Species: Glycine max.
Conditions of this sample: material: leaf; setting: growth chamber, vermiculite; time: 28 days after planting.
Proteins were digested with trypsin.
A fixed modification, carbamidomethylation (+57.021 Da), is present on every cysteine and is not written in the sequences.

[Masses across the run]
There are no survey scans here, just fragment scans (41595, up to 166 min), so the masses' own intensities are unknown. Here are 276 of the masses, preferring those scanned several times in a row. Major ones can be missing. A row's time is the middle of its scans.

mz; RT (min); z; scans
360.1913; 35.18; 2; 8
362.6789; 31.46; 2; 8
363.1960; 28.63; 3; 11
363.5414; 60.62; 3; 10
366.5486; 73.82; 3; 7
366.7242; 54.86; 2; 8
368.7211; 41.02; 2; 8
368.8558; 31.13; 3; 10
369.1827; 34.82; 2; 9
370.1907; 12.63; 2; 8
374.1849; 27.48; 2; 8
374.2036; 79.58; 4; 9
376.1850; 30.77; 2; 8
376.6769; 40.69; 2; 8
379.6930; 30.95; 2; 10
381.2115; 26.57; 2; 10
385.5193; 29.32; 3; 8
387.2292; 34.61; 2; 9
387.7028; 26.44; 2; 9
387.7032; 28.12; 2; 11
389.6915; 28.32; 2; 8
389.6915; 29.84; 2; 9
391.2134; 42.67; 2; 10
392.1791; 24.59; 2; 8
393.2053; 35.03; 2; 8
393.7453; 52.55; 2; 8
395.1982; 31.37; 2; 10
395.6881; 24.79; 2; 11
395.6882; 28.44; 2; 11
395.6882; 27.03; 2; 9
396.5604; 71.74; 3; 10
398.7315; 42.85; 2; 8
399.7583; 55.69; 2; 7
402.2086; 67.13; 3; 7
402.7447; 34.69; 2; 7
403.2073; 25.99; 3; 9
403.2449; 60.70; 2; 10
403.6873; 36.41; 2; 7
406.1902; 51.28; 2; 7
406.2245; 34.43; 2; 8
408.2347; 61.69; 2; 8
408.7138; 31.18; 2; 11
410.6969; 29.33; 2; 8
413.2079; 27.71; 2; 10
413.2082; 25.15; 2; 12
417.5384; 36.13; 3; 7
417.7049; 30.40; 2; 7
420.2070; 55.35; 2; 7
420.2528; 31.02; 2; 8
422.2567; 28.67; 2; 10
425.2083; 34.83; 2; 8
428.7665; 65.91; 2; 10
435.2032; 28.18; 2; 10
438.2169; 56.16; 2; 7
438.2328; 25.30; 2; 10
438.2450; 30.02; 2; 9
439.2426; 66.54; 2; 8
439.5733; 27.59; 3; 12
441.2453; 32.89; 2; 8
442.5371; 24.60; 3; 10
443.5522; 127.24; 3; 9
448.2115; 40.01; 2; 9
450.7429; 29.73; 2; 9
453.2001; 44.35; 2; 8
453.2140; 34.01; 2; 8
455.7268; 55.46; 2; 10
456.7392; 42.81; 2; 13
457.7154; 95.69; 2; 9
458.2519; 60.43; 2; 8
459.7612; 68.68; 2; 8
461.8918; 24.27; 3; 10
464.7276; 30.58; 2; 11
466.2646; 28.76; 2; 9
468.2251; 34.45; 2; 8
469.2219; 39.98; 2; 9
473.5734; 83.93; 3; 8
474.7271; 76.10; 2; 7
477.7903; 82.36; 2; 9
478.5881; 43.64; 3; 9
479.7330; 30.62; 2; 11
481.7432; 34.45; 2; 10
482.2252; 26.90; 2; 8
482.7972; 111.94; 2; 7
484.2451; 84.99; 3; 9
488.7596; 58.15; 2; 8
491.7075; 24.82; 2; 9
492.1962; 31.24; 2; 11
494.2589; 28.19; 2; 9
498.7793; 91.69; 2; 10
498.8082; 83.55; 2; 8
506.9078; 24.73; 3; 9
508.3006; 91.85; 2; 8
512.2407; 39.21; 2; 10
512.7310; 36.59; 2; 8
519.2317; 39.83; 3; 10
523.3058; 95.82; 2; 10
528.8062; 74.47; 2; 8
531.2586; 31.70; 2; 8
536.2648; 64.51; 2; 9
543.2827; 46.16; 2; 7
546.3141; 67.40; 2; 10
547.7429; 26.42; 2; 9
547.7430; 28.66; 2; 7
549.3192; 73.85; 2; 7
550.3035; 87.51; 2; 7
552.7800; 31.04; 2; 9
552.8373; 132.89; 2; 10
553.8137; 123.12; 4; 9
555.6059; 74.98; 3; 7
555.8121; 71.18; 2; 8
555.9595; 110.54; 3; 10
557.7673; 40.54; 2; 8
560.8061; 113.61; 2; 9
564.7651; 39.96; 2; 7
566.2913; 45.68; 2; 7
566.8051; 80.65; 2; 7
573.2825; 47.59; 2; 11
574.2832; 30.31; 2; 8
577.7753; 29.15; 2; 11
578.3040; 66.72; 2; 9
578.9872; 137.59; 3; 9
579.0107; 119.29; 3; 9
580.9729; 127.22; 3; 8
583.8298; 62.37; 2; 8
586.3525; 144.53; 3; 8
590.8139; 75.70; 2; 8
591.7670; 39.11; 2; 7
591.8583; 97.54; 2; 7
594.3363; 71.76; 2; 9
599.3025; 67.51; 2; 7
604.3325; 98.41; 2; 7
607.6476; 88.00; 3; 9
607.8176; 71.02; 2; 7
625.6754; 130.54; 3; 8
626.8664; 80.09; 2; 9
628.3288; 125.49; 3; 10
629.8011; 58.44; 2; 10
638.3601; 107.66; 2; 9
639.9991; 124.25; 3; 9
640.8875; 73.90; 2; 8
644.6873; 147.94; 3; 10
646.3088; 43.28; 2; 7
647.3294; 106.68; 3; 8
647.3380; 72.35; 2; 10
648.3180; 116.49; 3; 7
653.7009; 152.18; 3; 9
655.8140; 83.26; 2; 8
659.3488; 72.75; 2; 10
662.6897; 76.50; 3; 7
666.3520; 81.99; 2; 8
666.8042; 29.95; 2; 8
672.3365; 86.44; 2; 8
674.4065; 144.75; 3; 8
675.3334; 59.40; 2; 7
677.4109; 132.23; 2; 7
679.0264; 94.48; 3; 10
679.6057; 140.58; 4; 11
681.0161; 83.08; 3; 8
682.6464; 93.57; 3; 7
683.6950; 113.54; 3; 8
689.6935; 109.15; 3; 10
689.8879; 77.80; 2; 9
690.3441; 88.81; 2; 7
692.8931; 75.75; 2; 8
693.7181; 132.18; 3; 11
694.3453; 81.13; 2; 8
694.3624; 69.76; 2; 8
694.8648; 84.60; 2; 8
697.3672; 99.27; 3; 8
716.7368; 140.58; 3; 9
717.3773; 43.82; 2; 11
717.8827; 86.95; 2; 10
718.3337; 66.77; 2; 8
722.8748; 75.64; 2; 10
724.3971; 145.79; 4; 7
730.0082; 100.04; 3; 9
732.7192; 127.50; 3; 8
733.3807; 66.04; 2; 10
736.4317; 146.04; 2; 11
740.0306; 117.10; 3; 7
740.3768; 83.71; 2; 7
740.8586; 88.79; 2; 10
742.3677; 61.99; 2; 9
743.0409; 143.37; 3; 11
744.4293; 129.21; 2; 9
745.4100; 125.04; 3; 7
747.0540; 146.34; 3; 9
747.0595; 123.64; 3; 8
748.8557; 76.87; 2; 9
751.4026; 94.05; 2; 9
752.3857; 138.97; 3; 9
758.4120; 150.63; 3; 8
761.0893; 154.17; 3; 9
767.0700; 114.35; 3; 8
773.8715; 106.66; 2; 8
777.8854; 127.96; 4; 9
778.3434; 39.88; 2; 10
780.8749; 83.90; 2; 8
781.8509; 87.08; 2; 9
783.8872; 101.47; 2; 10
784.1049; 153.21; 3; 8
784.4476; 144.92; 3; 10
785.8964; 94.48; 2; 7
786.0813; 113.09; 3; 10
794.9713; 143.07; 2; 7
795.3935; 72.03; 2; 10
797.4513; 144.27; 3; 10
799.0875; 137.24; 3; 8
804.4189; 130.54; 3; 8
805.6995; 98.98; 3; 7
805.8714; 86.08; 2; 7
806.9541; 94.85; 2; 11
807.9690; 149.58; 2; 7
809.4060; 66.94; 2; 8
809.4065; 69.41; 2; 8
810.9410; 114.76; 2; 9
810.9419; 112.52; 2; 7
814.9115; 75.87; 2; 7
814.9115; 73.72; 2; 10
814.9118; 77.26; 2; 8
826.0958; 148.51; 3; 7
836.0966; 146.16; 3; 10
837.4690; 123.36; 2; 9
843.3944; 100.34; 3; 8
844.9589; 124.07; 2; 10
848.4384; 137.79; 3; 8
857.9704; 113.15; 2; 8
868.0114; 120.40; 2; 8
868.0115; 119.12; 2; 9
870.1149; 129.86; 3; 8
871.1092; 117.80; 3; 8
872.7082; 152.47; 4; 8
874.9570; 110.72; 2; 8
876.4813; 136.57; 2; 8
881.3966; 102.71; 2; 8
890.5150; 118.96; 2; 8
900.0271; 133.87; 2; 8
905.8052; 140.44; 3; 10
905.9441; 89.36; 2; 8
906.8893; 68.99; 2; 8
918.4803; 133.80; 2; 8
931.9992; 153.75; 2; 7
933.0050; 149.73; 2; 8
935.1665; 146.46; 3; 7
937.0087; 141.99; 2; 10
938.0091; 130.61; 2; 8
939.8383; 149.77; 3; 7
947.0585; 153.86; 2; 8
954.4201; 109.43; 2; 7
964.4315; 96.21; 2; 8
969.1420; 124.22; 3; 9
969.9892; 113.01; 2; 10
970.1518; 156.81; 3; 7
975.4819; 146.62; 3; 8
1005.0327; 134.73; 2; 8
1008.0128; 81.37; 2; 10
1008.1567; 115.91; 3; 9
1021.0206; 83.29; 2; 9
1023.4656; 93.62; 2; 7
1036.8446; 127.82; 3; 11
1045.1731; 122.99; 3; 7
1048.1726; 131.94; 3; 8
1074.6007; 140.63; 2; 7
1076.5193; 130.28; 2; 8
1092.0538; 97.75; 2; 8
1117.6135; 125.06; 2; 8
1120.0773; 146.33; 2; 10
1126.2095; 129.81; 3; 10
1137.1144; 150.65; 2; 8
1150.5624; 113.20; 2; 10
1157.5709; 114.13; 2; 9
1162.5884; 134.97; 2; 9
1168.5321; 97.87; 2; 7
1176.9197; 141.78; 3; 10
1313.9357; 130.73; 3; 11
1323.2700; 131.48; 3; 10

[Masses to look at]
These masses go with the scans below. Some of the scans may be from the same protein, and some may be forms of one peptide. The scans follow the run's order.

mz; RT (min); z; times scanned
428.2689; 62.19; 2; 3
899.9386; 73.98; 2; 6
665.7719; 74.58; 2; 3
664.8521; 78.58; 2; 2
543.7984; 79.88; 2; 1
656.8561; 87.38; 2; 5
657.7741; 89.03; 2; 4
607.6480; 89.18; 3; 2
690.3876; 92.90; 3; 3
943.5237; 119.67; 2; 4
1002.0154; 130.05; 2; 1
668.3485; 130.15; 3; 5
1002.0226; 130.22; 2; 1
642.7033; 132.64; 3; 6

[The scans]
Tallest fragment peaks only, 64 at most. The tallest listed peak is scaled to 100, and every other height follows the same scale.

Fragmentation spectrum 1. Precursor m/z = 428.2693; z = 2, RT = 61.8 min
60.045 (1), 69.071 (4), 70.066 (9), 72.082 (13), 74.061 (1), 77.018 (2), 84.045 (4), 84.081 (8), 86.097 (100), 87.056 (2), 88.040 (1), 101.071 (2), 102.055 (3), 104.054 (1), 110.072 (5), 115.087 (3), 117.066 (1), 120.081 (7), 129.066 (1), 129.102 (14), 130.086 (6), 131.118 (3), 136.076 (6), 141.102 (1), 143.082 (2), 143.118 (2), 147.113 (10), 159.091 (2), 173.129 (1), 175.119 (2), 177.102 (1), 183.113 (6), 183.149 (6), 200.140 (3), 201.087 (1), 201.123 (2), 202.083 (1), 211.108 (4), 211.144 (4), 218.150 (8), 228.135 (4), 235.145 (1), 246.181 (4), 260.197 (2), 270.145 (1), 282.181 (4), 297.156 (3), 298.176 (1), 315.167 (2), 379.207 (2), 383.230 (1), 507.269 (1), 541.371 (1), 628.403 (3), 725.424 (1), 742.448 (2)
Fragment assignments: 147.11 (y1) | 218.15 (y2) | 541.37 (y5) | 628.40 (y6) | 742.45 (y7) | 228.14 (b2) | 315.17 (b3) | 129.10 (y1-18) | 130.09 (y1-17) | 201.12 (y2-17) | 725.42 (y7-17) | 211.11 (b2-17) | 297.16 (b3-18) | 200.14 (a2) | 183.15 (LP-28 internal) | 202.08 (NS internal) | 211.14 (LP internal) | 282.18 (PIA internal) | 298.18 (SLP internal) | 60.05 (immonium S) | 70.07 (immonium P) | 84.08 (immonium K-17) | 86.10 (immonium L/I) | 87.06 (immonium N)
Proposed peptide: INSLPIAK
Conf.: 0.98
Alternative assignments: -
Protein: Lipoxygenase (VLXC, A0A0R0IYE6)

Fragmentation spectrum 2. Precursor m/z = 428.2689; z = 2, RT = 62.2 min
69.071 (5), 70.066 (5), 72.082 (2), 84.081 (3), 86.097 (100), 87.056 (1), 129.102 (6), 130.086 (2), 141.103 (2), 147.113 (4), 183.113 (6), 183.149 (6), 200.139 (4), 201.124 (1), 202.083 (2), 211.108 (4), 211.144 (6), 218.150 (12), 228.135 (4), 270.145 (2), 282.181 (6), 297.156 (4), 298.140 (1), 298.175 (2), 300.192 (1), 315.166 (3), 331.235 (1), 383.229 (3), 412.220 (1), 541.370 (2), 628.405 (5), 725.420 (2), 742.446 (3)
Same precursor as scan 1 and at about the same time. Recurring here: that scan's b2, b3, y1, y2, y5, y6 and y7.
Fragment assignments: 147.11 (y1) | 218.15 (y2) | 331.24 (y3) | 541.37 (y5) | 628.41 (y6) | 742.45 (y7) | 228.14 (b2) | 315.17 (b3) | 129.10 (y1-18) | 130.09 (y1-17) | 201.12 (y2-17) | 725.42 (y7-17) | 211.11 (b2-17) | 297.16 (b3-18) | 298.14 (b3-17) | 200.14 (a2) | 183.15 (LP-28 internal) | 202.08 (NS internal) | 211.14 (LP internal) | 282.18 (PIA internal) | 298.18 (SLP internal) | 412.22 (NSLP internal) | 70.07 (immonium P) | 84.08 (immonium K-17) | 86.10 (immonium L/I) | 87.06 (immonium N)
Proposed peptide: INSLPIAK
Conf.: 0.99
Alternative assignments: -
Protein: Lipoxygenase (VLXC, A0A0R0IYE6)

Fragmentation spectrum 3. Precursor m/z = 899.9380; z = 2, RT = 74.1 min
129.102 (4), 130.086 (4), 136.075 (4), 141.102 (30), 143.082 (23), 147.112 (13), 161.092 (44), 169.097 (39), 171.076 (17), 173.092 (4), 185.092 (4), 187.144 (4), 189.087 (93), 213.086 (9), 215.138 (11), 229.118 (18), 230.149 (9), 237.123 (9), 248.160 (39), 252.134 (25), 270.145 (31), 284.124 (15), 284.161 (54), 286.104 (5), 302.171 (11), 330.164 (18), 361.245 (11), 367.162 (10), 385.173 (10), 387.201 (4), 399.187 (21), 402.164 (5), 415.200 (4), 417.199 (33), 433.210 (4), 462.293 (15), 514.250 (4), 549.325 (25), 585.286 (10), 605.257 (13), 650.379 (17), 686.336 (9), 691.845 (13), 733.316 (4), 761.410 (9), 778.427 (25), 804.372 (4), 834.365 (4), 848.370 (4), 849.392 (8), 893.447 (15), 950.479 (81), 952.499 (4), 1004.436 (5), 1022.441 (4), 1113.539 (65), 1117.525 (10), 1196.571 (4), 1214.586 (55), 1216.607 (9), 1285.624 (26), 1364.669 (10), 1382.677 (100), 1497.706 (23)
Fragment assignments: 147.11 (y1) | 248.16 (y2) | 361.25 (y3) | 462.29 (y4) | 549.33 (y5) | 650.38 (y6) | 778.43 (y7) | 893.45 (y8) | 950.48 (y9) | 1113.54 (y10) | 1214.59 (y11) | 1285.62 (y12) | 1382.68 (y13) | 691.85 (y13^2) | 1497.71 (y14) | 189.09 (b2) | 302.17 (b3) | 417.20 (b4) | 514.25 (b5) | 585.29 (b6) | 686.34 (b7) | 849.39 (b8) | 129.10 (y1-18) | 130.09 (y1-17) | 230.15 (y2-18) | 761.41 (y7-17) | 1196.57 (y11-18) | 1364.67 (y13-18) | 171.08 (b2-18) | 284.16 (b3-18) | 399.19 (b4-18) | 161.09 (a2) | 141.10 (PA-28 internal) | 169.10 (PA internal) | 173.09 (AT internal) | 185.09 (DP-28 internal) | 187.14 (TL-28 internal) | 213.09 (DP internal) | 215.14 (TL internal) | 229.12 (LD internal) | 252.13 (PAT-18 internal) | 270.15 (PAT internal) | 284.12 (DPA internal) | 330.16 (TLD internal) | 385.17 (DPAT internal) | 402.16 (GDQT internal) | 433.21 (PATY internal) | 605.26 (PATYGD internal) | 136.08 (immonium Y)
Proposed peptide: STLDPATYGDQTSTITK
Conf.: 0.99
Alternative assignments: -
Protein: Lipoxygenase (VLXC, A0A0R0IYE6)

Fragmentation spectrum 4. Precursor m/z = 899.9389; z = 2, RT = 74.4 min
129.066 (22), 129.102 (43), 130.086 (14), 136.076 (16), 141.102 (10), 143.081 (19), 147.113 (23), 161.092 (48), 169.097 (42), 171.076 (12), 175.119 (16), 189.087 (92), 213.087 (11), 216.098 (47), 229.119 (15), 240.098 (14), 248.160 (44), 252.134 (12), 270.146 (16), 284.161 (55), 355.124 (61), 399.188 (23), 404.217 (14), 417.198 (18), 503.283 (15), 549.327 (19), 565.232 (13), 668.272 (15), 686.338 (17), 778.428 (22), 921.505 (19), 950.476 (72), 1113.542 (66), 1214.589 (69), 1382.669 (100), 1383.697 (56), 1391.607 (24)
The same precursor as scan 3 and at about the same time. Shared peaks include scan 3's y1, y2, y5, y7, y9, y10, y11 and y13.
Fragment assignments: 147.11 (y1) | 248.16 (y2) | 549.33 (y5) | 778.43 (y7) | 950.48 (y9) | 1113.54 (y10) | 1214.59 (y11) | 1382.67 (y13) | 189.09 (b2) | 417.20 (b4) | 686.34 (b7) | 129.10 (y1-18) | 130.09 (y1-17) | 171.08 (b2-18) | 284.16 (b3-18) | 399.19 (b4-18) | 161.09 (a2) | 141.10 (PA-28 internal) | 169.10 (PA internal) | 213.09 (DP internal) | 229.12 (LD internal) | 252.13 (PAT-18 internal) | 270.15 (PAT internal) | 136.08 (immonium Y)
Proposed peptide: STLDPATYGDQTSTITK
Conf.: 0.99
Alternative assignments: -
Protein: Lipoxygenase (VLXC, A0A0R0IYE6)

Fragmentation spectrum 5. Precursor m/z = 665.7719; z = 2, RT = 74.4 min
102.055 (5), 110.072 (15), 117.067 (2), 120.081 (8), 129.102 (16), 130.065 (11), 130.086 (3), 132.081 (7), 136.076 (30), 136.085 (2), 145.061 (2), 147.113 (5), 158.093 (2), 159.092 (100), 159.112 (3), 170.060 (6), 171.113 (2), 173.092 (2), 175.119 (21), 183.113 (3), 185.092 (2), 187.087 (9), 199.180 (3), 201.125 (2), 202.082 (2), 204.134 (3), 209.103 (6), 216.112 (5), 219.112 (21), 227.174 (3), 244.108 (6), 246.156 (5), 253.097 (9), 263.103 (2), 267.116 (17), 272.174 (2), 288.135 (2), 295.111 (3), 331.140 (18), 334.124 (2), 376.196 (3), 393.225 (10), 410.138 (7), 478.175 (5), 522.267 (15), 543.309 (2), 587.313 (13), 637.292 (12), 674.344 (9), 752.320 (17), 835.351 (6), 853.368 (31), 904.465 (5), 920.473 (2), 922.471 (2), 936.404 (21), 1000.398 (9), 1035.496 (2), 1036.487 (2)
Fragment assignments: 175.12 (y1) | 246.16 (y2) | 393.23 (y3) | 522.27 (y4) | 637.29 (y5) | 752.32 (y6) | 853.37 (y7) | 1000.40 (y8) | 145.06 (b2) | 331.14 (b3) | 478.18 (b4) | 158.09 (y1-17) | 376.20 (y3-17) | 835.35 (y7-18) | 936.40 (y8-64) | 117.07 (a2) | 216.11 (GW-28 internal) | 219.11 (FA internal) | 244.11 (GW internal) | 334.12 (WM[Oxidation] internal) | 102.06 (immonium E) | 120.08 (immonium F) | 159.09 (immonium W)
Proposed peptide: SGWM[Oxidation]TDDEFAR
Conf.: 0.99
Alternative assignments: -
Protein: Lipoxygenase (VLXC, A0A0R0IYE6)

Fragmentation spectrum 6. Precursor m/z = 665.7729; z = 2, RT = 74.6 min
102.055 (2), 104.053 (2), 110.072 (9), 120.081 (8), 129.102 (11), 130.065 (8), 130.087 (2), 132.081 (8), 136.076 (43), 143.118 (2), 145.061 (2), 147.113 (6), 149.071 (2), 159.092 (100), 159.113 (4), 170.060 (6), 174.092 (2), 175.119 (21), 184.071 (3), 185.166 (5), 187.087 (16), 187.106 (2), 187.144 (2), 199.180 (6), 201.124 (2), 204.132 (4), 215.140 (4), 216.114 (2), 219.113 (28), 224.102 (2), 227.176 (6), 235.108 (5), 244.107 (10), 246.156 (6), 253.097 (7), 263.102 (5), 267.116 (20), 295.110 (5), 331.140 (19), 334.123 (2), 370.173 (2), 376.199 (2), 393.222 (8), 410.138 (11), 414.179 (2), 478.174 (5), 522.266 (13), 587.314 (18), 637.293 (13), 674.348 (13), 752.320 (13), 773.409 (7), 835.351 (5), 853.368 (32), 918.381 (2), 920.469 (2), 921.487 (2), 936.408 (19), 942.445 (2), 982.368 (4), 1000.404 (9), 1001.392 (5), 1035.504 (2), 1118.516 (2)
Same precursor as scan 5 and at about the same time. The peaks in common include scan 5's y1, y2, y3, y4, y5, y6, y7 and y8.
Fragment assignments: 175.12 (y1) | 246.16 (y2) | 393.22 (y3) | 522.27 (y4) | 637.29 (y5) | 752.32 (y6) | 853.37 (y7) | 1000.40 (y8) | 145.06 (b2) | 331.14 (b3) | 478.17 (b4) | 376.20 (y3-17) | 835.35 (y7-18) | 936.41 (y8-64) | 414.18 (b4-64) | 216.11 (GW-28 internal) | 219.11 (FA internal) | 244.11 (GW internal) | 334.12 (WM[Oxidation] internal) | 102.06 (immonium E) | 104.05 (immonium M) | 120.08 (immonium F) | 159.09 (immonium W)
Proposed peptide: SGWM[Oxidation]TDDEFAR
Conf.: 0.99
Alternative assignments: -
Protein: Lipoxygenase (VLXC, A0A0R0IYE6)
Another precursor seems to contribute: YMDFVSPGSQAK (2+), giving 147.11 (y1) | 295.11 (b2) | 410.14 (b3) | 587.31 (y6) | 674.35 (y7) | 773.41 (y8) | 1035.50 (y10)

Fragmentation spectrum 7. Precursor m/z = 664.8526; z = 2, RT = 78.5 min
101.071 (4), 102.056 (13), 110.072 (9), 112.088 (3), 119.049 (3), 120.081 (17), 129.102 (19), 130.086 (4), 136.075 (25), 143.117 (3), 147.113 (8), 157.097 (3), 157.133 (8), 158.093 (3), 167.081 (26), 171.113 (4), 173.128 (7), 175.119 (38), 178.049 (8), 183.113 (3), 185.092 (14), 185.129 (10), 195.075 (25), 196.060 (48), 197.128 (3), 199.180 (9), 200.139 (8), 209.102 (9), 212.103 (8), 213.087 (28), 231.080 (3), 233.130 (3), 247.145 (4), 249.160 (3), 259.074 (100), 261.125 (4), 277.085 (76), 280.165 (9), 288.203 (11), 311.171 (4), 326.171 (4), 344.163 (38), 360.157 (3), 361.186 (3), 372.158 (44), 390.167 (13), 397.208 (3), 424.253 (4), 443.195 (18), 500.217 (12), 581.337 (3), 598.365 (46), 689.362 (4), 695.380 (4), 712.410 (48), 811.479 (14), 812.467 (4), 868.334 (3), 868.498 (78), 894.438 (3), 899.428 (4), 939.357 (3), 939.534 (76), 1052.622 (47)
Fragment assignments: 175.12 (y1) | 288.20 (y2) | 598.37 (y5) | 712.41 (y6) | 811.48 (y7) | 868.50 (y8) | 939.53 (y9) | 1052.62 (y10) | 277.09 (b2) | 390.17 (b3) | 158.09 (y1-17) | 581.34 (y5-17) | 695.38 (y6-17) | 213.09 (b2-64) | 259.07 (b2-18) | 326.17 (b3-64) | 372.16 (b3-18) | 397.21 (b4-64) | 443.20 (b4-18) | 500.22 (b5-18) | 102.06 (a1) | 129.10 (GV-28 internal) | 157.10 (GV internal) | 157.13 (IA-28 internal) | 185.13 (IA internal) | 212.10 (NP internal) | 233.13 (M[Oxidation]I-28 internal) | 261.13 (M[Oxidation]I internal) | 311.17 (VNP internal) | 424.25 (PNVI internal) | 112.09 (immonium R-17)
Proposed peptide: EM[Oxidation]IAGVNPNVIR
Conf.: 0.99
Alternative assignments: -
Protein: Lipoxygenase (VLXC, A0A0R0IYE6)

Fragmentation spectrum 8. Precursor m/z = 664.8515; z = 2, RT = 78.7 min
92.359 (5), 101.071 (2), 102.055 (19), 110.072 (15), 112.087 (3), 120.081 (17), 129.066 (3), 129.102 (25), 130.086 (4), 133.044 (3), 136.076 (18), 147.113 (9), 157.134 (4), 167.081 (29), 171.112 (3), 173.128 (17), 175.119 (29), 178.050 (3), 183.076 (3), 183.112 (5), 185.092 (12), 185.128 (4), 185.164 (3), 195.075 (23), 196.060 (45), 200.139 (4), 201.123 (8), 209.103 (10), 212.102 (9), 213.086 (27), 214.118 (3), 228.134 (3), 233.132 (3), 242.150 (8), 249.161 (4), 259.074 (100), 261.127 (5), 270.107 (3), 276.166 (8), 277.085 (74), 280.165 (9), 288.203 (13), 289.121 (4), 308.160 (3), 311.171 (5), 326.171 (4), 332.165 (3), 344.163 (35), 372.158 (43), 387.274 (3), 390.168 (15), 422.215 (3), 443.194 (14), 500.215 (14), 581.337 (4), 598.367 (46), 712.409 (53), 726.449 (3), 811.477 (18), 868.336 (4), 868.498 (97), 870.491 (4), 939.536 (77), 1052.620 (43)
The same precursor as scan 7 and at about the same time. Shared peaks include scan 7's y1, y2, y5, y6, y7, y8, y9 and y10.
Fragment assignments: 175.12 (y1) | 288.20 (y2) | 387.27 (y3) | 598.37 (y5) | 712.41 (y6) | 811.48 (y7) | 868.50 (y8) | 939.54 (y9) | 1052.62 (y10) | 277.09 (b2) | 390.17 (b3) | 581.34 (y5-17) | 213.09 (b2-64) | 259.07 (b2-18) | 326.17 (b3-64) | 372.16 (b3-18) | 443.19 (b4-18) | 500.22 (b5-18) | 102.06 (a1) | 101.07 (AG-28 internal) | 129.07 (AG internal) | 157.13 (IA-28 internal) | 185.13 (IA internal) | 212.10 (NP internal) | 214.12 (VN internal) | 228.13 (AGV internal) | 233.13 (M[Oxidation]I-28 internal) | 242.15 (IAG internal) | 261.13 (M[Oxidation]I internal) | 311.17 (VNP internal) | 332.17 (M[Oxidation]IA internal) | 112.09 (immonium R-17)
Proposed peptide: EM[Oxidation]IAGVNPNVIR
Conf.: 0.99
Alternative assignments: -
Protein: Lipoxygenase (VLXC, A0A0R0IYE6)

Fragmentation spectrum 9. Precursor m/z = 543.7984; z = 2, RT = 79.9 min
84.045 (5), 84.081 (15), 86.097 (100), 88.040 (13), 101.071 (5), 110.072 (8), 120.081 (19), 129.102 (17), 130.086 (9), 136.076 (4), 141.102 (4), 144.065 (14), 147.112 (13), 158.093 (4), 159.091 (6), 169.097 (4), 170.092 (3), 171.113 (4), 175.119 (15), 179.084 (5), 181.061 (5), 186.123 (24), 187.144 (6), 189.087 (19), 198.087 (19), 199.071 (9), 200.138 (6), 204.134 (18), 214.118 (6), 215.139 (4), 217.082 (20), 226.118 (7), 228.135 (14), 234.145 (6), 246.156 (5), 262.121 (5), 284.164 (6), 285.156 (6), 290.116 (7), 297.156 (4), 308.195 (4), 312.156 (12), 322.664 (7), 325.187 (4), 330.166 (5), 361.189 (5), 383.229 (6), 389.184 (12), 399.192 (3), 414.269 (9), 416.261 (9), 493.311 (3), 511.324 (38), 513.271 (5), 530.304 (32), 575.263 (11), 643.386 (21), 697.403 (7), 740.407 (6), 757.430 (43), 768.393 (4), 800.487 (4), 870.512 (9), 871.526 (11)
Fragment assignments: 175.12 (y1) | 246.16 (y2) | 416.26 (y4) | 530.30 (y5) | 643.39 (y6) | 757.43 (y7) | 870.51 (y8) | 217.08 (b2) | 330.17 (b3) | 158.09 (y1-17) | 740.41 (y7-17) | 199.07 (b2-18) | 312.16 (b3-18) | 88.04 (a1) | 189.09 (a2) | 171.11 (GL internal) | 187.14 (TI-28 internal) | 200.14 (IN-28 internal) | 215.14 (TI internal) | 228.14 (IN internal) | 285.16 (ING internal) | 86.10 (immonium L/I)
Proposed peptide: DTININGLAR
Conf.: 0.99
Alternative assignments: -
Protein: Lipoxygenase (VLXC, A0A0R0IYE6)

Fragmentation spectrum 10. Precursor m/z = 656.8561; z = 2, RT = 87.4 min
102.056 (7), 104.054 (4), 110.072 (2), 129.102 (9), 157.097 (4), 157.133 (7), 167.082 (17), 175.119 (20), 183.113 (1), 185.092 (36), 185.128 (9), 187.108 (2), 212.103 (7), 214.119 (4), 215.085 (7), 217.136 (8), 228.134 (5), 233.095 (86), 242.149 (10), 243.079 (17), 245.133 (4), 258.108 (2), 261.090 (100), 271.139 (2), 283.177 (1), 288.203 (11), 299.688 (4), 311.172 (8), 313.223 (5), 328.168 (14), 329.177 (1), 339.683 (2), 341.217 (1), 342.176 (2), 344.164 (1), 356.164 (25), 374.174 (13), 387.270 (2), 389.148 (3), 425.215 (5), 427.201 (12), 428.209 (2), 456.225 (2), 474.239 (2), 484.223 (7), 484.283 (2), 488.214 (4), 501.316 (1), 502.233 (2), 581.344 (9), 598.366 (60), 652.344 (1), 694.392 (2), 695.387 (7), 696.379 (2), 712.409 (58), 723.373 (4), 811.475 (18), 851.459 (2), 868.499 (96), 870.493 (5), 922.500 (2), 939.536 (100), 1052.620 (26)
Compared with scan 8, the neutral mass is about 15.99 Da lighter. The peaks in common include scan 8's y2, y3, y5, y6, y7, y8, y9 and y10. Moved by the same mass: that scan's b2 to 261.09, b3 to 374.17.
Fragment assignments: 175.12 (y1) | 288.20 (y2) | 387.27 (y3) | 501.32 (y4) | 598.37 (y5) | 712.41 (y6) | 811.48 (y7) | 868.50 (y8) | 939.54 (y9) | 1052.62 (y10) | 261.09 (b2) | 374.17 (b3) | 502.23 (b5) | 484.28 (y4-17) | 581.34 (y5-17) | 695.39 (y6-17) | 243.08 (b2-18) | 356.16 (b3-18) | 427.20 (b4-18) | 484.22 (b5-18) | 102.06 (a1) | 233.10 (a2) | 474.24 (a5) | 129.10 (GV-28 internal) | 157.10 (GV internal) | 157.13 (IA-28 internal) | 185.13 (IA internal) | 212.10 (NP internal) | 214.12 (VN internal) | 217.14 (MI-28 internal) | 228.13 (AGV internal) | 242.15 (IAG internal) | 245.13 (MI internal) | 271.14 (GVN internal) | 311.17 (VNP internal) | 341.22 (IAGV internal) | 342.18 (AGVN internal) | 425.22 (VNPN internal) | 104.05 (immonium M)
Proposed peptide: EMIAGVNPNVIR
Conf.: 0.99
Alternative assignments: -
Protein: Lipoxygenase (VLXC, A0A0R0IYE6)

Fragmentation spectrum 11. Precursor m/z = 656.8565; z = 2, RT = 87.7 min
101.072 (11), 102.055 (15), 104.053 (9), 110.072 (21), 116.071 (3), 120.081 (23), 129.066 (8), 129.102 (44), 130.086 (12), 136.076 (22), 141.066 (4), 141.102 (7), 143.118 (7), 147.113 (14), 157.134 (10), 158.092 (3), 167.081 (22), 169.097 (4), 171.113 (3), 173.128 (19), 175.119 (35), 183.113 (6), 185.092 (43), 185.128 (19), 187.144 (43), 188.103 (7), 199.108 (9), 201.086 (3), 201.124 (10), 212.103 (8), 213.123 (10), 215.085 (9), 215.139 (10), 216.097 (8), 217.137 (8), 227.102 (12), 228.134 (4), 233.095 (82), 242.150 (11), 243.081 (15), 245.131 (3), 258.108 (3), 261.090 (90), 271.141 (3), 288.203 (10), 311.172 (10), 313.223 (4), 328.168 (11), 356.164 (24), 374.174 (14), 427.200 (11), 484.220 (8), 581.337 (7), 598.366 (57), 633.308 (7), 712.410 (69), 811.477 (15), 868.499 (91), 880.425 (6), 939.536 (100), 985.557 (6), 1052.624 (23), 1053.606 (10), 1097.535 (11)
Same precursor as scan 10 and at about the same time. Shared peaks include scan 10's y1, y2, y5, y6, y7, y8, y9 and y10.
Fragment assignments: 175.12 (y1) | 288.20 (y2) | 598.37 (y5) | 712.41 (y6) | 811.48 (y7) | 868.50 (y8) | 939.54 (y9) | 1052.62 (y10) | 261.09 (b2) | 374.17 (b3) | 158.09 (y1-17) | 581.34 (y5-17) | 243.08 (b2-18) | 356.16 (b3-18) | 427.20 (b4-18) | 484.22 (b5-18) | 102.06 (a1) | 233.10 (a2) | 101.07 (AG-28 internal) | 129.07 (AG internal) | 157.13 (IA-28 internal) | 185.13 (IA internal) | 212.10 (NP internal) | 217.14 (MI-28 internal) | 228.13 (AGV internal) | 242.15 (IAG internal) | 245.13 (MI internal) | 271.14 (GVN internal) | 311.17 (VNP internal) | 104.05 (immonium M)
Proposed peptide: EMIAGVNPNVIR
Conf.: 0.99
Alternative assignments: -
Protein: Lipoxygenase (VLXC, A0A0R0IYE6)

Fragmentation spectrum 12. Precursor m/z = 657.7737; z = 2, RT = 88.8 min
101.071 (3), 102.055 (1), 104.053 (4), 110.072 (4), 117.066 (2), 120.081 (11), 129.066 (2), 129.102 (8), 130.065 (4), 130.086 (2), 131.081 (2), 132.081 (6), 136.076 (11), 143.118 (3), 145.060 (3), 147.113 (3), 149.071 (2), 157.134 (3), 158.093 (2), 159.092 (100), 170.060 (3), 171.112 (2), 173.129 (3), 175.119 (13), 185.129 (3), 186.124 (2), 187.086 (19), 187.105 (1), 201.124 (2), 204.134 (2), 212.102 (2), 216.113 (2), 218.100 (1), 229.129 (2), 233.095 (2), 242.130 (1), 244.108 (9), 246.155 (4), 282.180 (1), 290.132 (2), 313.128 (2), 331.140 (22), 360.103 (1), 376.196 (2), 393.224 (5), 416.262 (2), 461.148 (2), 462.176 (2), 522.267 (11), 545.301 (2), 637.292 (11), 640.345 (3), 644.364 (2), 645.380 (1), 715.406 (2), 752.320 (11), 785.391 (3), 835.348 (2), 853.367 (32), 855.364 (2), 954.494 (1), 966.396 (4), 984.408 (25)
Relative to scan 5, the neutral mass is about 16.00 Da lighter. The peaks in common include that scan's b3, y1, y2, y3, y4, y5, y6 and y7. Shifted by that mass: that scan's b4 to 462.18, y8 to 984.41.
Fragment assignments: 175.12 (y1) | 246.16 (y2) | 393.22 (y3) | 522.27 (y4) | 637.29 (y5) | 752.32 (y6) | 853.37 (y7) | 984.41 (y8) | 145.06 (b2) | 331.14 (b3) | 462.18 (b4) | 158.09 (y1-17) | 229.13 (y2-17) | 376.20 (y3-17) | 966.40 (y8-18) | 313.13 (b3-18) | 117.07 (a2) | 216.11 (GW-28 internal) | 233.10 (MT internal) | 244.11 (GW internal) | 360.10 (DDE internal) | 461.15 (TDDE internal) | 102.06 (immonium E) | 104.05 (immonium M) | 120.08 (immonium F) | 159.09 (immonium W)
Proposed peptide: SGWMTDDEFAR
Conf.: 0.99
Alternative assignments: -
Protein: Lipoxygenase (VLXC, A0A0R0IYE6)

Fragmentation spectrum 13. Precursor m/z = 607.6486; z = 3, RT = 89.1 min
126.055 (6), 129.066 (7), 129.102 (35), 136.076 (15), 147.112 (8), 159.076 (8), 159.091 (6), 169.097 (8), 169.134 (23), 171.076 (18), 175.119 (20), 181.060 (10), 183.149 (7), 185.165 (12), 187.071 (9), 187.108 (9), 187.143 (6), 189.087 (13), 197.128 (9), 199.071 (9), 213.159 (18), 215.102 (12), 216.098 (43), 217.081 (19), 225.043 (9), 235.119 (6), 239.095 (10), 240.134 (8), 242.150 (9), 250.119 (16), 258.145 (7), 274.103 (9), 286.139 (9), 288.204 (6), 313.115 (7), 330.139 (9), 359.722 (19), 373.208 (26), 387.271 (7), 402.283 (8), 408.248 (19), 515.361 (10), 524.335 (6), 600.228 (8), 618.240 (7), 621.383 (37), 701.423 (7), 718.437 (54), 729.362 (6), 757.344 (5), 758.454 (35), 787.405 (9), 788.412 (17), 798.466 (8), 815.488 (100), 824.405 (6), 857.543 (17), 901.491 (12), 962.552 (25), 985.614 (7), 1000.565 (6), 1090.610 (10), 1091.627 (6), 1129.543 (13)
Fragment assignments: 175.12 (y1) | 288.20 (y2) | 387.27 (y3) | 524.34 (y4) | 621.38 (y5) | 718.44 (y6) | 359.72 (y6^2) | 815.49 (y7) | 408.25 (y7^2) | 962.55 (y8) | 1090.61 (y9) | 217.08 (b2) | 274.10 (b3) | 618.24 (b6) | 798.47 (y7-17) | 199.07 (b2-18) | 600.23 (b6-18) | 189.09 (a2) | 159.08 (GE-28 internal) | 185.17 (VI-28 internal) | 187.07 (GE internal) | 213.16 (VI internal) | 235.12 (PH internal) | 242.15 (LQ internal)
Proposed peptide: TDGENTLQFPPPHVIR
Conf.: 0.99
Alternative assignments: -
Protein: Lipoxygenase (VLXC, A0A0R0IYE6)
Another precursor seems to contribute: SQNYPVTGFQWHPEK (3+), giving 147.11 (y1) | 216.10 (b2) | 330.14 (b3) | 373.21 (y3) | 824.41 (y6) | 1129.54 (y9)

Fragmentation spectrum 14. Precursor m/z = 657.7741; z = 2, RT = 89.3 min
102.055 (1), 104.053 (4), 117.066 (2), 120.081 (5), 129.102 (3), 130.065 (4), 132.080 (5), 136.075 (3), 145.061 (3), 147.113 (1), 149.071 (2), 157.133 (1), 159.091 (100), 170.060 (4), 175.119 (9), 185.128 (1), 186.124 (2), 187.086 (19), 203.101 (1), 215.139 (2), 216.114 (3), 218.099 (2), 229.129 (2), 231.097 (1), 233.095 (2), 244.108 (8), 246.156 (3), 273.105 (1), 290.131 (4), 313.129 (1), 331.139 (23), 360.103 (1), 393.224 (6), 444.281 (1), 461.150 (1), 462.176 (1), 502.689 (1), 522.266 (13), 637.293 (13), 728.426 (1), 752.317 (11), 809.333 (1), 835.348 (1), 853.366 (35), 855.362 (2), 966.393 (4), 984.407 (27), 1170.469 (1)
The same precursor as scan 12 and at about the same time. Recurring here: scan 12's y1, y2, y3, y4, y5, y6, y7 and y8.
Fragment assignments: 175.12 (y1) | 246.16 (y2) | 393.22 (y3) | 522.27 (y4) | 637.29 (y5) | 752.32 (y6) | 853.37 (y7) | 984.41 (y8) | 145.06 (b2) | 331.14 (b3) | 462.18 (b4) | 229.13 (y2-17) | 966.39 (y8-18) | 313.13 (b3-18) | 117.07 (a2) | 216.11 (GW-28 internal) | 233.10 (MT internal) | 244.11 (GW internal) | 360.10 (DDE internal) | 461.15 (TDDE internal) | 102.06 (immonium E) | 104.05 (immonium M) | 120.08 (immonium F) | 159.09 (immonium W)
Proposed peptide: SGWMTDDEFAR
Conf.: 0.99
Alternative assignments: -
Protein: Lipoxygenase (VLXC, A0A0R0IYE6)

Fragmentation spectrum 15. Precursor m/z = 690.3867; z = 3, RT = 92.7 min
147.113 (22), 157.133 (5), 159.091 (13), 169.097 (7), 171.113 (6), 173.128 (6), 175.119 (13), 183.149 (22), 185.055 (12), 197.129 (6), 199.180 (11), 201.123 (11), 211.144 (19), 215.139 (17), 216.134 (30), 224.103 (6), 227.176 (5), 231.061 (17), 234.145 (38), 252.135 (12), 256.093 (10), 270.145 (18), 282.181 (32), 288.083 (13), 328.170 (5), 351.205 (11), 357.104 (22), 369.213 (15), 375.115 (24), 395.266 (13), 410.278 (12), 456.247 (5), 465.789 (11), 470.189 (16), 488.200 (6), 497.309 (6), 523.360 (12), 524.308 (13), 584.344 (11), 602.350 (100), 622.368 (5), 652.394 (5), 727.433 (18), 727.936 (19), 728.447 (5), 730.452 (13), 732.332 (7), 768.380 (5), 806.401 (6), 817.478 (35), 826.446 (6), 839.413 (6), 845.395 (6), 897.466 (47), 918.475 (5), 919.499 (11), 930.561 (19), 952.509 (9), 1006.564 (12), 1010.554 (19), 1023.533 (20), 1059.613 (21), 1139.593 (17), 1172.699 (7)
Fragment assignments: 147.11 (y1) | 234.15 (y2) | 602.35 (y6) | 730.45 (y7) | 817.48 (y8) | 930.56 (y9) | 465.79 (y9^2) | 1059.61 (y10) | 1172.70 (y11) | 622.37 (y12^2) | 727.43 (y14^2) | 231.06 (b2) | 288.08 (b3) | 375.12 (b4) | 488.20 (b5) | 897.47 (b9) | 1010.55 (b10) | 1139.59 (b11) | 216.13 (y2-18) | 584.34 (y6-18) | 357.10 (b4-18) | 470.19 (b5-18) | 169.10 (PA internal) | 173.13 (SL-28 internal) | 183.15 (PL-28 internal) | 201.12 (SL internal) | 211.14 (PL internal) | 252.14 (PAT-18 internal) | 270.15 (PAT internal) | 282.18 (PLA internal) | 369.21 (PATV internal) | 395.27 (PLAI internal) | 410.28 (KPLA internal) | 456.25 (PATVS internal) | 524.31 (PLAIE internal) | 727.94 (y14^2 isotope)
Proposed peptide: DDGSLKPLAIELSKPATVSK
Conf.: 0.99
Alternative assignments: -
Protein: Lipoxygenase (VLXC, A0A0R0IYE6)

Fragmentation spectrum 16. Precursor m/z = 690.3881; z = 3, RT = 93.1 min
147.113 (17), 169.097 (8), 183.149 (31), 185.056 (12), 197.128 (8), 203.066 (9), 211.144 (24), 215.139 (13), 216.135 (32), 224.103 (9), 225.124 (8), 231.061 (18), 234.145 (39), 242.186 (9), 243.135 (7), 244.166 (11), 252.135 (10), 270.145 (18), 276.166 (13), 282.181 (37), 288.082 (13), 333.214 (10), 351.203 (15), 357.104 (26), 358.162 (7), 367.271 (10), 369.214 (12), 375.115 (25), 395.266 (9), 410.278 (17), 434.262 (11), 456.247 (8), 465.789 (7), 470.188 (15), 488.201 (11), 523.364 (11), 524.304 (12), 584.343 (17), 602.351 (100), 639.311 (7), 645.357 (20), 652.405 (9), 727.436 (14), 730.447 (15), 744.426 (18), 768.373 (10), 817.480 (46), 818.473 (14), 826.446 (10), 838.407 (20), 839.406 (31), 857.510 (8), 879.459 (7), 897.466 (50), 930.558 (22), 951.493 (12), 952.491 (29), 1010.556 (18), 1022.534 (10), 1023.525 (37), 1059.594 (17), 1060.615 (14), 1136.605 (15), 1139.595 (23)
Same precursor as scan 15 and at about the same time. The peaks in common include that scan's y1, y2, y6, y7, y8, y9, y9^2 and y14^2.
Fragment assignments: 147.11 (y1) | 234.15 (y2) | 333.21 (y3) | 434.26 (y4) | 602.35 (y6) | 730.45 (y7) | 817.48 (y8) | 930.56 (y9) | 465.79 (y9^2) | 727.44 (y14^2) | 231.06 (b2) | 288.08 (b3) | 375.12 (b4) | 488.20 (b5) | 897.47 (b9) | 1010.56 (b10) | 1139.60 (b11) | 216.14 (y2-18) | 584.34 (y6-18) | 357.10 (b4-18) | 470.19 (b5-18) | 879.46 (b9-18) | 203.07 (a2) | 169.10 (PA internal) | 183.15 (PL-28 internal) | 211.14 (PL internal) | 242.19 (LK internal) | 252.14 (PAT-18 internal) | 270.15 (PAT internal) | 282.18 (PLA internal) | 369.21 (PATV internal) | 395.27 (PLAI internal) | 410.28 (KPLA internal) | 456.25 (PATVS internal)
Proposed peptide: DDGSLKPLAIELSKPATVSK
Conf.: 0.99
Alternative assignments: -
Protein: Lipoxygenase (VLXC, A0A0R0IYE6)
Another precursor seems to contribute: ELDYLVGAVSSPK (2+), giving 243.14 (b2) | 244.17 (y2) | 358.16 (b3) | 645.36 (y7) | 744.43 (y8) | 857.51 (y9)

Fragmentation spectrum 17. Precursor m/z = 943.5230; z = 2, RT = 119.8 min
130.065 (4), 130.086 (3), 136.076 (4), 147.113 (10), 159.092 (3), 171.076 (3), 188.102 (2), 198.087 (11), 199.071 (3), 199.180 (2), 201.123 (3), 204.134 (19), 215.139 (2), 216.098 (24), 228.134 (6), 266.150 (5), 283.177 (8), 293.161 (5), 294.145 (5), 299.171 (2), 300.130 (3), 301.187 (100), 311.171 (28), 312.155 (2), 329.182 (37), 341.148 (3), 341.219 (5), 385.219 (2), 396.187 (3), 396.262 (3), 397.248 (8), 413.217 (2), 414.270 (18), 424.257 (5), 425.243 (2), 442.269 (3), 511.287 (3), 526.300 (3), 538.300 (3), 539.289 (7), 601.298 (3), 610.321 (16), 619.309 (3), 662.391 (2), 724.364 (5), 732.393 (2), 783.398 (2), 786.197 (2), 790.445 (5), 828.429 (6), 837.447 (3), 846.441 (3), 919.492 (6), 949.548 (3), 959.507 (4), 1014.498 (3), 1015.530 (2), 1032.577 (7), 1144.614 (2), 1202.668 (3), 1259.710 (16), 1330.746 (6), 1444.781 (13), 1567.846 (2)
Fragment assignments: 147.11 (y1) | 204.13 (y2) | 301.19 (y3) | 414.27 (y4) | 662.39 (y6) | 790.45 (y7) | 919.49 (y8) | 1032.58 (y9) | 1202.67 (y11) | 1259.71 (y12) | 1330.75 (y13) | 1444.78 (y14) | 216.10 (b2) | 329.18 (b3) | 442.27 (b4) | 130.09 (y1-17) | 283.18 (y3-18) | 396.26 (y4-18) | 397.25 (y4-17) | 1015.53 (y9-17) | 198.09 (b2-18) | 199.07 (b2-17) | 311.17 (b3-18) | 312.16 (b3-17) | 424.26 (b4-18) | 425.24 (b4-17) | 538.30 (b5-18) | 539.29 (b5-17) | 610.32 (b6-17) | 724.36 (b8-17) | 837.45 (b9-17) | 949.55 (b10-18) | 1567.85 (b15-18) | 188.10 (a2) | 201.12 (SL internal) | 228.13 (IN internal) | 299.17 (INA internal) | 300.13 (NAGG internal) | 341.22 (LIN internal)
Proposed peptide: QSLINAGGIIEQTFLPGK
Conf.: 0.99
Alternative assignments: -
Protein: Lipoxygenase (VLXC, A0A0R0IYE6)

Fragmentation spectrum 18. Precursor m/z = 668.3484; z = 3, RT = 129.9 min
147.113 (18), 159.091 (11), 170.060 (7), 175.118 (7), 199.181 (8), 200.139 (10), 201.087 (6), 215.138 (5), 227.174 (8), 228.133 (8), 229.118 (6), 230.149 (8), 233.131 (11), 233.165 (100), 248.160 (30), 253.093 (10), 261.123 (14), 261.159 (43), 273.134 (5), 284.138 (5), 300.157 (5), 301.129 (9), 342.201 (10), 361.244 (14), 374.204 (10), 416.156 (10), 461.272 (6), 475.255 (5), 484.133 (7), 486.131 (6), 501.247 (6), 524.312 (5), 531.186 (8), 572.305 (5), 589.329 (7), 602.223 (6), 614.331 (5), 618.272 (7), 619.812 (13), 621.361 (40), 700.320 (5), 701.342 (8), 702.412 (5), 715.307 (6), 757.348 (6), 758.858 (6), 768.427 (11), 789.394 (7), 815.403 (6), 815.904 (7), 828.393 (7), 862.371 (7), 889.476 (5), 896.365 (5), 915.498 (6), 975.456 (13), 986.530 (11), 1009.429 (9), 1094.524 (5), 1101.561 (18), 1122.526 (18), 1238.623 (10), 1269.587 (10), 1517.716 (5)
Fragment assignments: 147.11 (y1) | 248.16 (y2) | 361.24 (y3) | 524.31 (y4) | 621.36 (y5) | 768.43 (y6) | 915.50 (y7) | 986.53 (y8) | 1101.56 (y9) | 1238.62 (y10) | 619.81 (y10^2) | 701.34 (y11^2) | 758.86 (y12^2) | 815.40 (y13^2) | 261.16 (b2) | 230.15 (y2-18) | 233.17 (a2) | 199.18 (IL-28 internal) | 215.14 (LT internal) | 227.17 (IL internal) | 229.12 (LD internal) | 233.13 (PY-28 internal) | 253.09 (HD internal) | 261.12 (PY internal) | 273.13 (YH-28 internal) | 301.13 (YH internal) | 342.20 (ILD internal) | 416.16 (DYH internal) | 475.26 (PYLT internal) | 531.19 (DYHD internal) | 815.90 (y13^2 isotope)
Proposed peptide: LFILDYHDAFFPYLTK
Conf.: 0.99
Alternative assignments: -
Protein: Lipoxygenase (VLXC, A0A0R0IYE6)

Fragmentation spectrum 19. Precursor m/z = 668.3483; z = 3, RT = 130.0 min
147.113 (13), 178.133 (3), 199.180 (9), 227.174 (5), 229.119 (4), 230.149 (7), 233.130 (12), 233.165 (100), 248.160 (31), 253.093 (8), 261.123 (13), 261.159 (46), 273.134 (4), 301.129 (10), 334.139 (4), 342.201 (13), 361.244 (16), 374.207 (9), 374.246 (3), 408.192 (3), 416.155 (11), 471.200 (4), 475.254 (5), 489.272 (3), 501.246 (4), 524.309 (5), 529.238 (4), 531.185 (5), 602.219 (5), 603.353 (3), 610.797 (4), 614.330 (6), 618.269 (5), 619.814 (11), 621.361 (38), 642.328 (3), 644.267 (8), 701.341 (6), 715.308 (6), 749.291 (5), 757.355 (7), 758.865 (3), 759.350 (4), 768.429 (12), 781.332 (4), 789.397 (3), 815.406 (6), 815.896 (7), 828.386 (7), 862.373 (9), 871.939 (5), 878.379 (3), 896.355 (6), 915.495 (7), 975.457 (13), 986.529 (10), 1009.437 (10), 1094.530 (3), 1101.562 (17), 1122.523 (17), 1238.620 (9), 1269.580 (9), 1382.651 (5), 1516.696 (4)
Same precursor as scan 18 and at about the same time. The peaks in common include that scan's y7, y8, y9, y10, y10^2, y11^2, y12^2 and y13^2.
Fragment assignments: 147.11 (y1) | 248.16 (y2) | 361.24 (y3) | 524.31 (y4) | 621.36 (y5) | 768.43 (y6) | 915.50 (y7) | 986.53 (y8) | 1101.56 (y9) | 1238.62 (y10) | 619.81 (y10^2) | 701.34 (y11^2) | 1516.70 (y12) | 758.87 (y12^2) | 815.41 (y13^2) | 871.94 (y14^2) | 261.16 (b2) | 374.25 (b3) | 230.15 (y2-18) | 603.35 (y5-18) | 233.17 (a2) | 199.18 (IL-28 internal) | 227.17 (IL internal) | 229.12 (LD internal) | 233.13 (PY-28 internal) | 253.09 (HD internal) | 261.12 (PY internal) | 273.13 (YH-28 internal) | 301.13 (YH internal) | 334.14 (DAF internal) | 342.20 (ILD internal) | 374.21 (PYL internal) | 408.19 (FPY internal) | 416.16 (DYH internal) | 471.20 (HDAF internal) | 475.25 (PYLT internal) | 489.27 (FILD internal) | 529.24 (LDYH internal) | 531.19 (DYHD internal)
Proposed peptide: LFILDYHDAFFPYLTK
Conf.: 0.99
Alternative assignments: -
Protein: Lipoxygenase (VLXC, A0A0R0IYE6)

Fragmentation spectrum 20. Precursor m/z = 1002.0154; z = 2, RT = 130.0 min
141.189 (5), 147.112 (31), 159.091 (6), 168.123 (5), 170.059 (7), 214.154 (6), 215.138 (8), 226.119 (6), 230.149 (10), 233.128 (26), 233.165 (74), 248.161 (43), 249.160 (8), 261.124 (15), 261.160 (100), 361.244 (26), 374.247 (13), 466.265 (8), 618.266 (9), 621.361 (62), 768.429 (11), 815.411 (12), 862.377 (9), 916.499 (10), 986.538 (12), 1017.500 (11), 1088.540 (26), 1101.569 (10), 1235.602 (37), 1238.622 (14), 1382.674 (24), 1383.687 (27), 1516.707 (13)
Same neutral mass as scan 19, in a different charge state and at about the same time. Shared peaks include scan 19's y3, y5, y6, y8, y9, y10, y12 and y13^2.
Fragment assignments: 147.11 (y1) | 248.16 (y2) | 361.24 (y3) | 621.36 (y5) | 768.43 (y6) | 986.54 (y8) | 1101.57 (y9) | 1238.62 (y10) | 1516.71 (y12) | 815.41 (y13^2) | 261.16 (b2) | 374.25 (b3) | 1017.50 (b8) | 1088.54 (b9) | 1235.60 (b10) | 1382.67 (b11) | 230.15 (y2-18) | 1383.69 (y11-18) | 233.17 (a2) | 215.14 (LT internal) | 233.13 (PY-28 internal) | 261.12 (PY internal)
Proposed peptide: LFILDYHDAFFPYLTK
Conf.: 0.99
Alternative assignments: -
Protein: Lipoxygenase (VLXC, A0A0R0IYE6)

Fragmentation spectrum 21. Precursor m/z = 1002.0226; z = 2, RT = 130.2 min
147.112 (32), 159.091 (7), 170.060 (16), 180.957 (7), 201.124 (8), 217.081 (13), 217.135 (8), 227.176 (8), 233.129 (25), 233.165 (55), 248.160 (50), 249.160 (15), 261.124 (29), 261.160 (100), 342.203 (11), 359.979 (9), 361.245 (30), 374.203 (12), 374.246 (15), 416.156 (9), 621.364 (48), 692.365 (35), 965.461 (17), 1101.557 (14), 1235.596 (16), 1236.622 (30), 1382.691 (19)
The same neutral mass as scan 18, at another charge and at about the same time. Recurring here: scan 18's b2, y1, y2, y3, y5 and y9.
Fragment assignments: 147.11 (y1) | 248.16 (y2) | 361.25 (y3) | 621.36 (y5) | 1101.56 (y9) | 261.16 (b2) | 374.25 (b3) | 1235.60 (b10) | 1382.69 (b11) | 233.17 (a2) | 227.18 (IL internal) | 233.13 (PY-28 internal) | 261.12 (PY internal) | 342.20 (ILD internal) | 416.16 (DYH internal)
Proposed peptide: LFILDYHDAFFPYLTK
Conf.: 0.99
Alternative assignments: -
Protein: Lipoxygenase (VLXC, A0A0R0IYE6)

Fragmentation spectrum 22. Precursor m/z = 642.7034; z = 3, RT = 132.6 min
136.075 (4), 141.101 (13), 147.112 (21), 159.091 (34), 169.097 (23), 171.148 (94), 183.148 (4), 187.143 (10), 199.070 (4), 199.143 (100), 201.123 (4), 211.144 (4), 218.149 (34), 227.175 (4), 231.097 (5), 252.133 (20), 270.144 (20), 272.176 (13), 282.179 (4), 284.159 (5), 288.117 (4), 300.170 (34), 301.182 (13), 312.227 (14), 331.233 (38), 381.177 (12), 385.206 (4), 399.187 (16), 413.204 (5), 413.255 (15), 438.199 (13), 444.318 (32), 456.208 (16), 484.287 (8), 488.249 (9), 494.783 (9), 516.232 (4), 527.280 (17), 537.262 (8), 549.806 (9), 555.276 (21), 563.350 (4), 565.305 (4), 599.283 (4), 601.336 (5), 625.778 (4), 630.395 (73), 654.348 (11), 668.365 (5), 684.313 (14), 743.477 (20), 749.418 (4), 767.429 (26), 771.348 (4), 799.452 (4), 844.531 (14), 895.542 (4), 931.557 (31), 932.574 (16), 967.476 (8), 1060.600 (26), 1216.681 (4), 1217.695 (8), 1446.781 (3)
Fragment assignments: 147.11 (y1) | 218.15 (y2) | 331.23 (y3) | 444.32 (y4) | 630.40 (y5) | 743.48 (y6) | 844.53 (y7) | 931.56 (y8) | 1060.60 (y9) | 1216.68 (y11) | 1446.78 (y13) | 199.14 (b2) | 312.23 (b3) | 767.43 (b8) | 201.12 (y2-17) | 563.35 (b6-18) | 749.42 (b8-18) | 171.15 (a2) | 141.10 (PA-28 internal) | 169.10 (PA internal) | 183.15 (LP-28 internal) | 211.14 (LP internal) | 227.18 (LL internal) | 231.10 (TE internal) | 252.13 (PAT-18 internal) | 270.14 (PAT internal) | 272.18 (IW-28 internal) | 282.18 (LPA internal) | 288.12 (TEG internal) | 300.17 (IW internal) | 399.19 (PATE internal) | 413.26 (IWL internal) | 456.21 (PATEG internal) | 484.29 (WLLA internal) | 488.25 (STIW internal) | 555.28 (PATEGV internal) | 159.09 (immonium W)
Proposed peptide: VVLPATEGVESTIWLLAK
Conf.: 0.99
Alternative assignments: -
Protein: Lipoxygenase (VLXC, A0A0R0IYE6)

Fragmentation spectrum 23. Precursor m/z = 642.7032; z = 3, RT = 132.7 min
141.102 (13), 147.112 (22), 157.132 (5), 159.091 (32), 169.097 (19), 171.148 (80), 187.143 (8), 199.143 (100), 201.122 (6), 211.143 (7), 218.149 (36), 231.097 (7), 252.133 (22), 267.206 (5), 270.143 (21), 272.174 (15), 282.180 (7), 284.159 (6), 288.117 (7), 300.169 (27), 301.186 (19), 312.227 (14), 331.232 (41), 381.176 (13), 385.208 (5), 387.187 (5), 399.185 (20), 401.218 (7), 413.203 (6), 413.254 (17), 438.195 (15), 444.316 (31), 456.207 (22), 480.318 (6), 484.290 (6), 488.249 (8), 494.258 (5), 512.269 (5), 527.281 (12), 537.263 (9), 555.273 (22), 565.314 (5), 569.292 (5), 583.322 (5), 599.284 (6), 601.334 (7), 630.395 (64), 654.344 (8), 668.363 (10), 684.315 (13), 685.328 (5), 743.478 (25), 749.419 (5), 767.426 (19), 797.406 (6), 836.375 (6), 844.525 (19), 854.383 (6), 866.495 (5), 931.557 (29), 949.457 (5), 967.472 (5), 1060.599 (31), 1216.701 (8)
The same precursor as scan 22 and at about the same time. The peaks in common include scan 22's y2, y3, y4, y5, y6, y7, y8 and y9.
Fragment assignments: 147.11 (y1) | 218.15 (y2) | 331.23 (y3) | 444.32 (y4) | 630.40 (y5) | 743.48 (y6) | 844.53 (y7) | 931.56 (y8) | 1060.60 (y9) | 199.14 (b2) | 312.23 (b3) | 480.32 (b5) | 767.43 (b8) | 866.50 (b9) | 201.12 (y2-17) | 749.42 (b8-18) | 171.15 (a2) | 141.10 (PA-28 internal) | 169.10 (PA internal) | 211.14 (LP internal) | 231.10 (TE internal) | 252.13 (PAT-18 internal) | 270.14 (PAT internal) | 272.17 (IW-28 internal) | 282.18 (LPA internal) | 288.12 (TEG internal) | 300.17 (IW internal) | 387.19 (TEGV internal) | 399.19 (PATE internal) | 401.22 (TIW internal) | 413.25 (IWL internal) | 456.21 (PATEG internal) | 484.29 (WLLA internal) | 488.25 (STIW internal) | 555.27 (PATEGV internal) | 159.09 (immonium W)
Proposed peptide: VVLPATEGVESTIWLLAK
Conf.: 0.99
Alternative assignments: -
Protein: Lipoxygenase (VLXC, A0A0R0IYE6)

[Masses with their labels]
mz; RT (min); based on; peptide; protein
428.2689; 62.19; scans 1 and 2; INSLPIAK; VLXC
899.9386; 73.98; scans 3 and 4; STLDPATYGDQTSTITK; VLXC
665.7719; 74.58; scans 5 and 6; SGWM[Oxidation]TDDEFAR; VLXC
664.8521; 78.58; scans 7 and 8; EM[Oxidation]IAGVNPNVIR; VLXC
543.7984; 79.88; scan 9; DTININGLAR; VLXC
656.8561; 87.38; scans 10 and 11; EMIAGVNPNVIR; VLXC
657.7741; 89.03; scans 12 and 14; SGWMTDDEFAR; VLXC
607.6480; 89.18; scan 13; TDGENTLQFPPPHVIR; VLXC
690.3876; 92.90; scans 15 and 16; DDGSLKPLAIELSKPATVSK; VLXC
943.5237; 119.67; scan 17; QSLINAGGIIEQTFLPGK; VLXC
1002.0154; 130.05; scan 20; LFILDYHDAFFPYLTK; VLXC
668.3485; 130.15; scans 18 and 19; LFILDYHDAFFPYLTK; VLXC
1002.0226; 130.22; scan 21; LFILDYHDAFFPYLTK; VLXC
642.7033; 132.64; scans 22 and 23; VVLPATEGVESTIWLLAK; VLXC

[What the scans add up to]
- Scans 1, 2, 3, 4, 5, 6, 7, 8, 9, 10, 11, 12, 13, 14, 15, 16, 17, 18, 19, 20, 21, 22 and 23: 10 peptides of Lipoxygenase (VLXC, A0A0R0IYE6). These scans cover residues 345-360, 364-386, 395-411, 432-455, 467-504 and 555-582 of its 859 residues.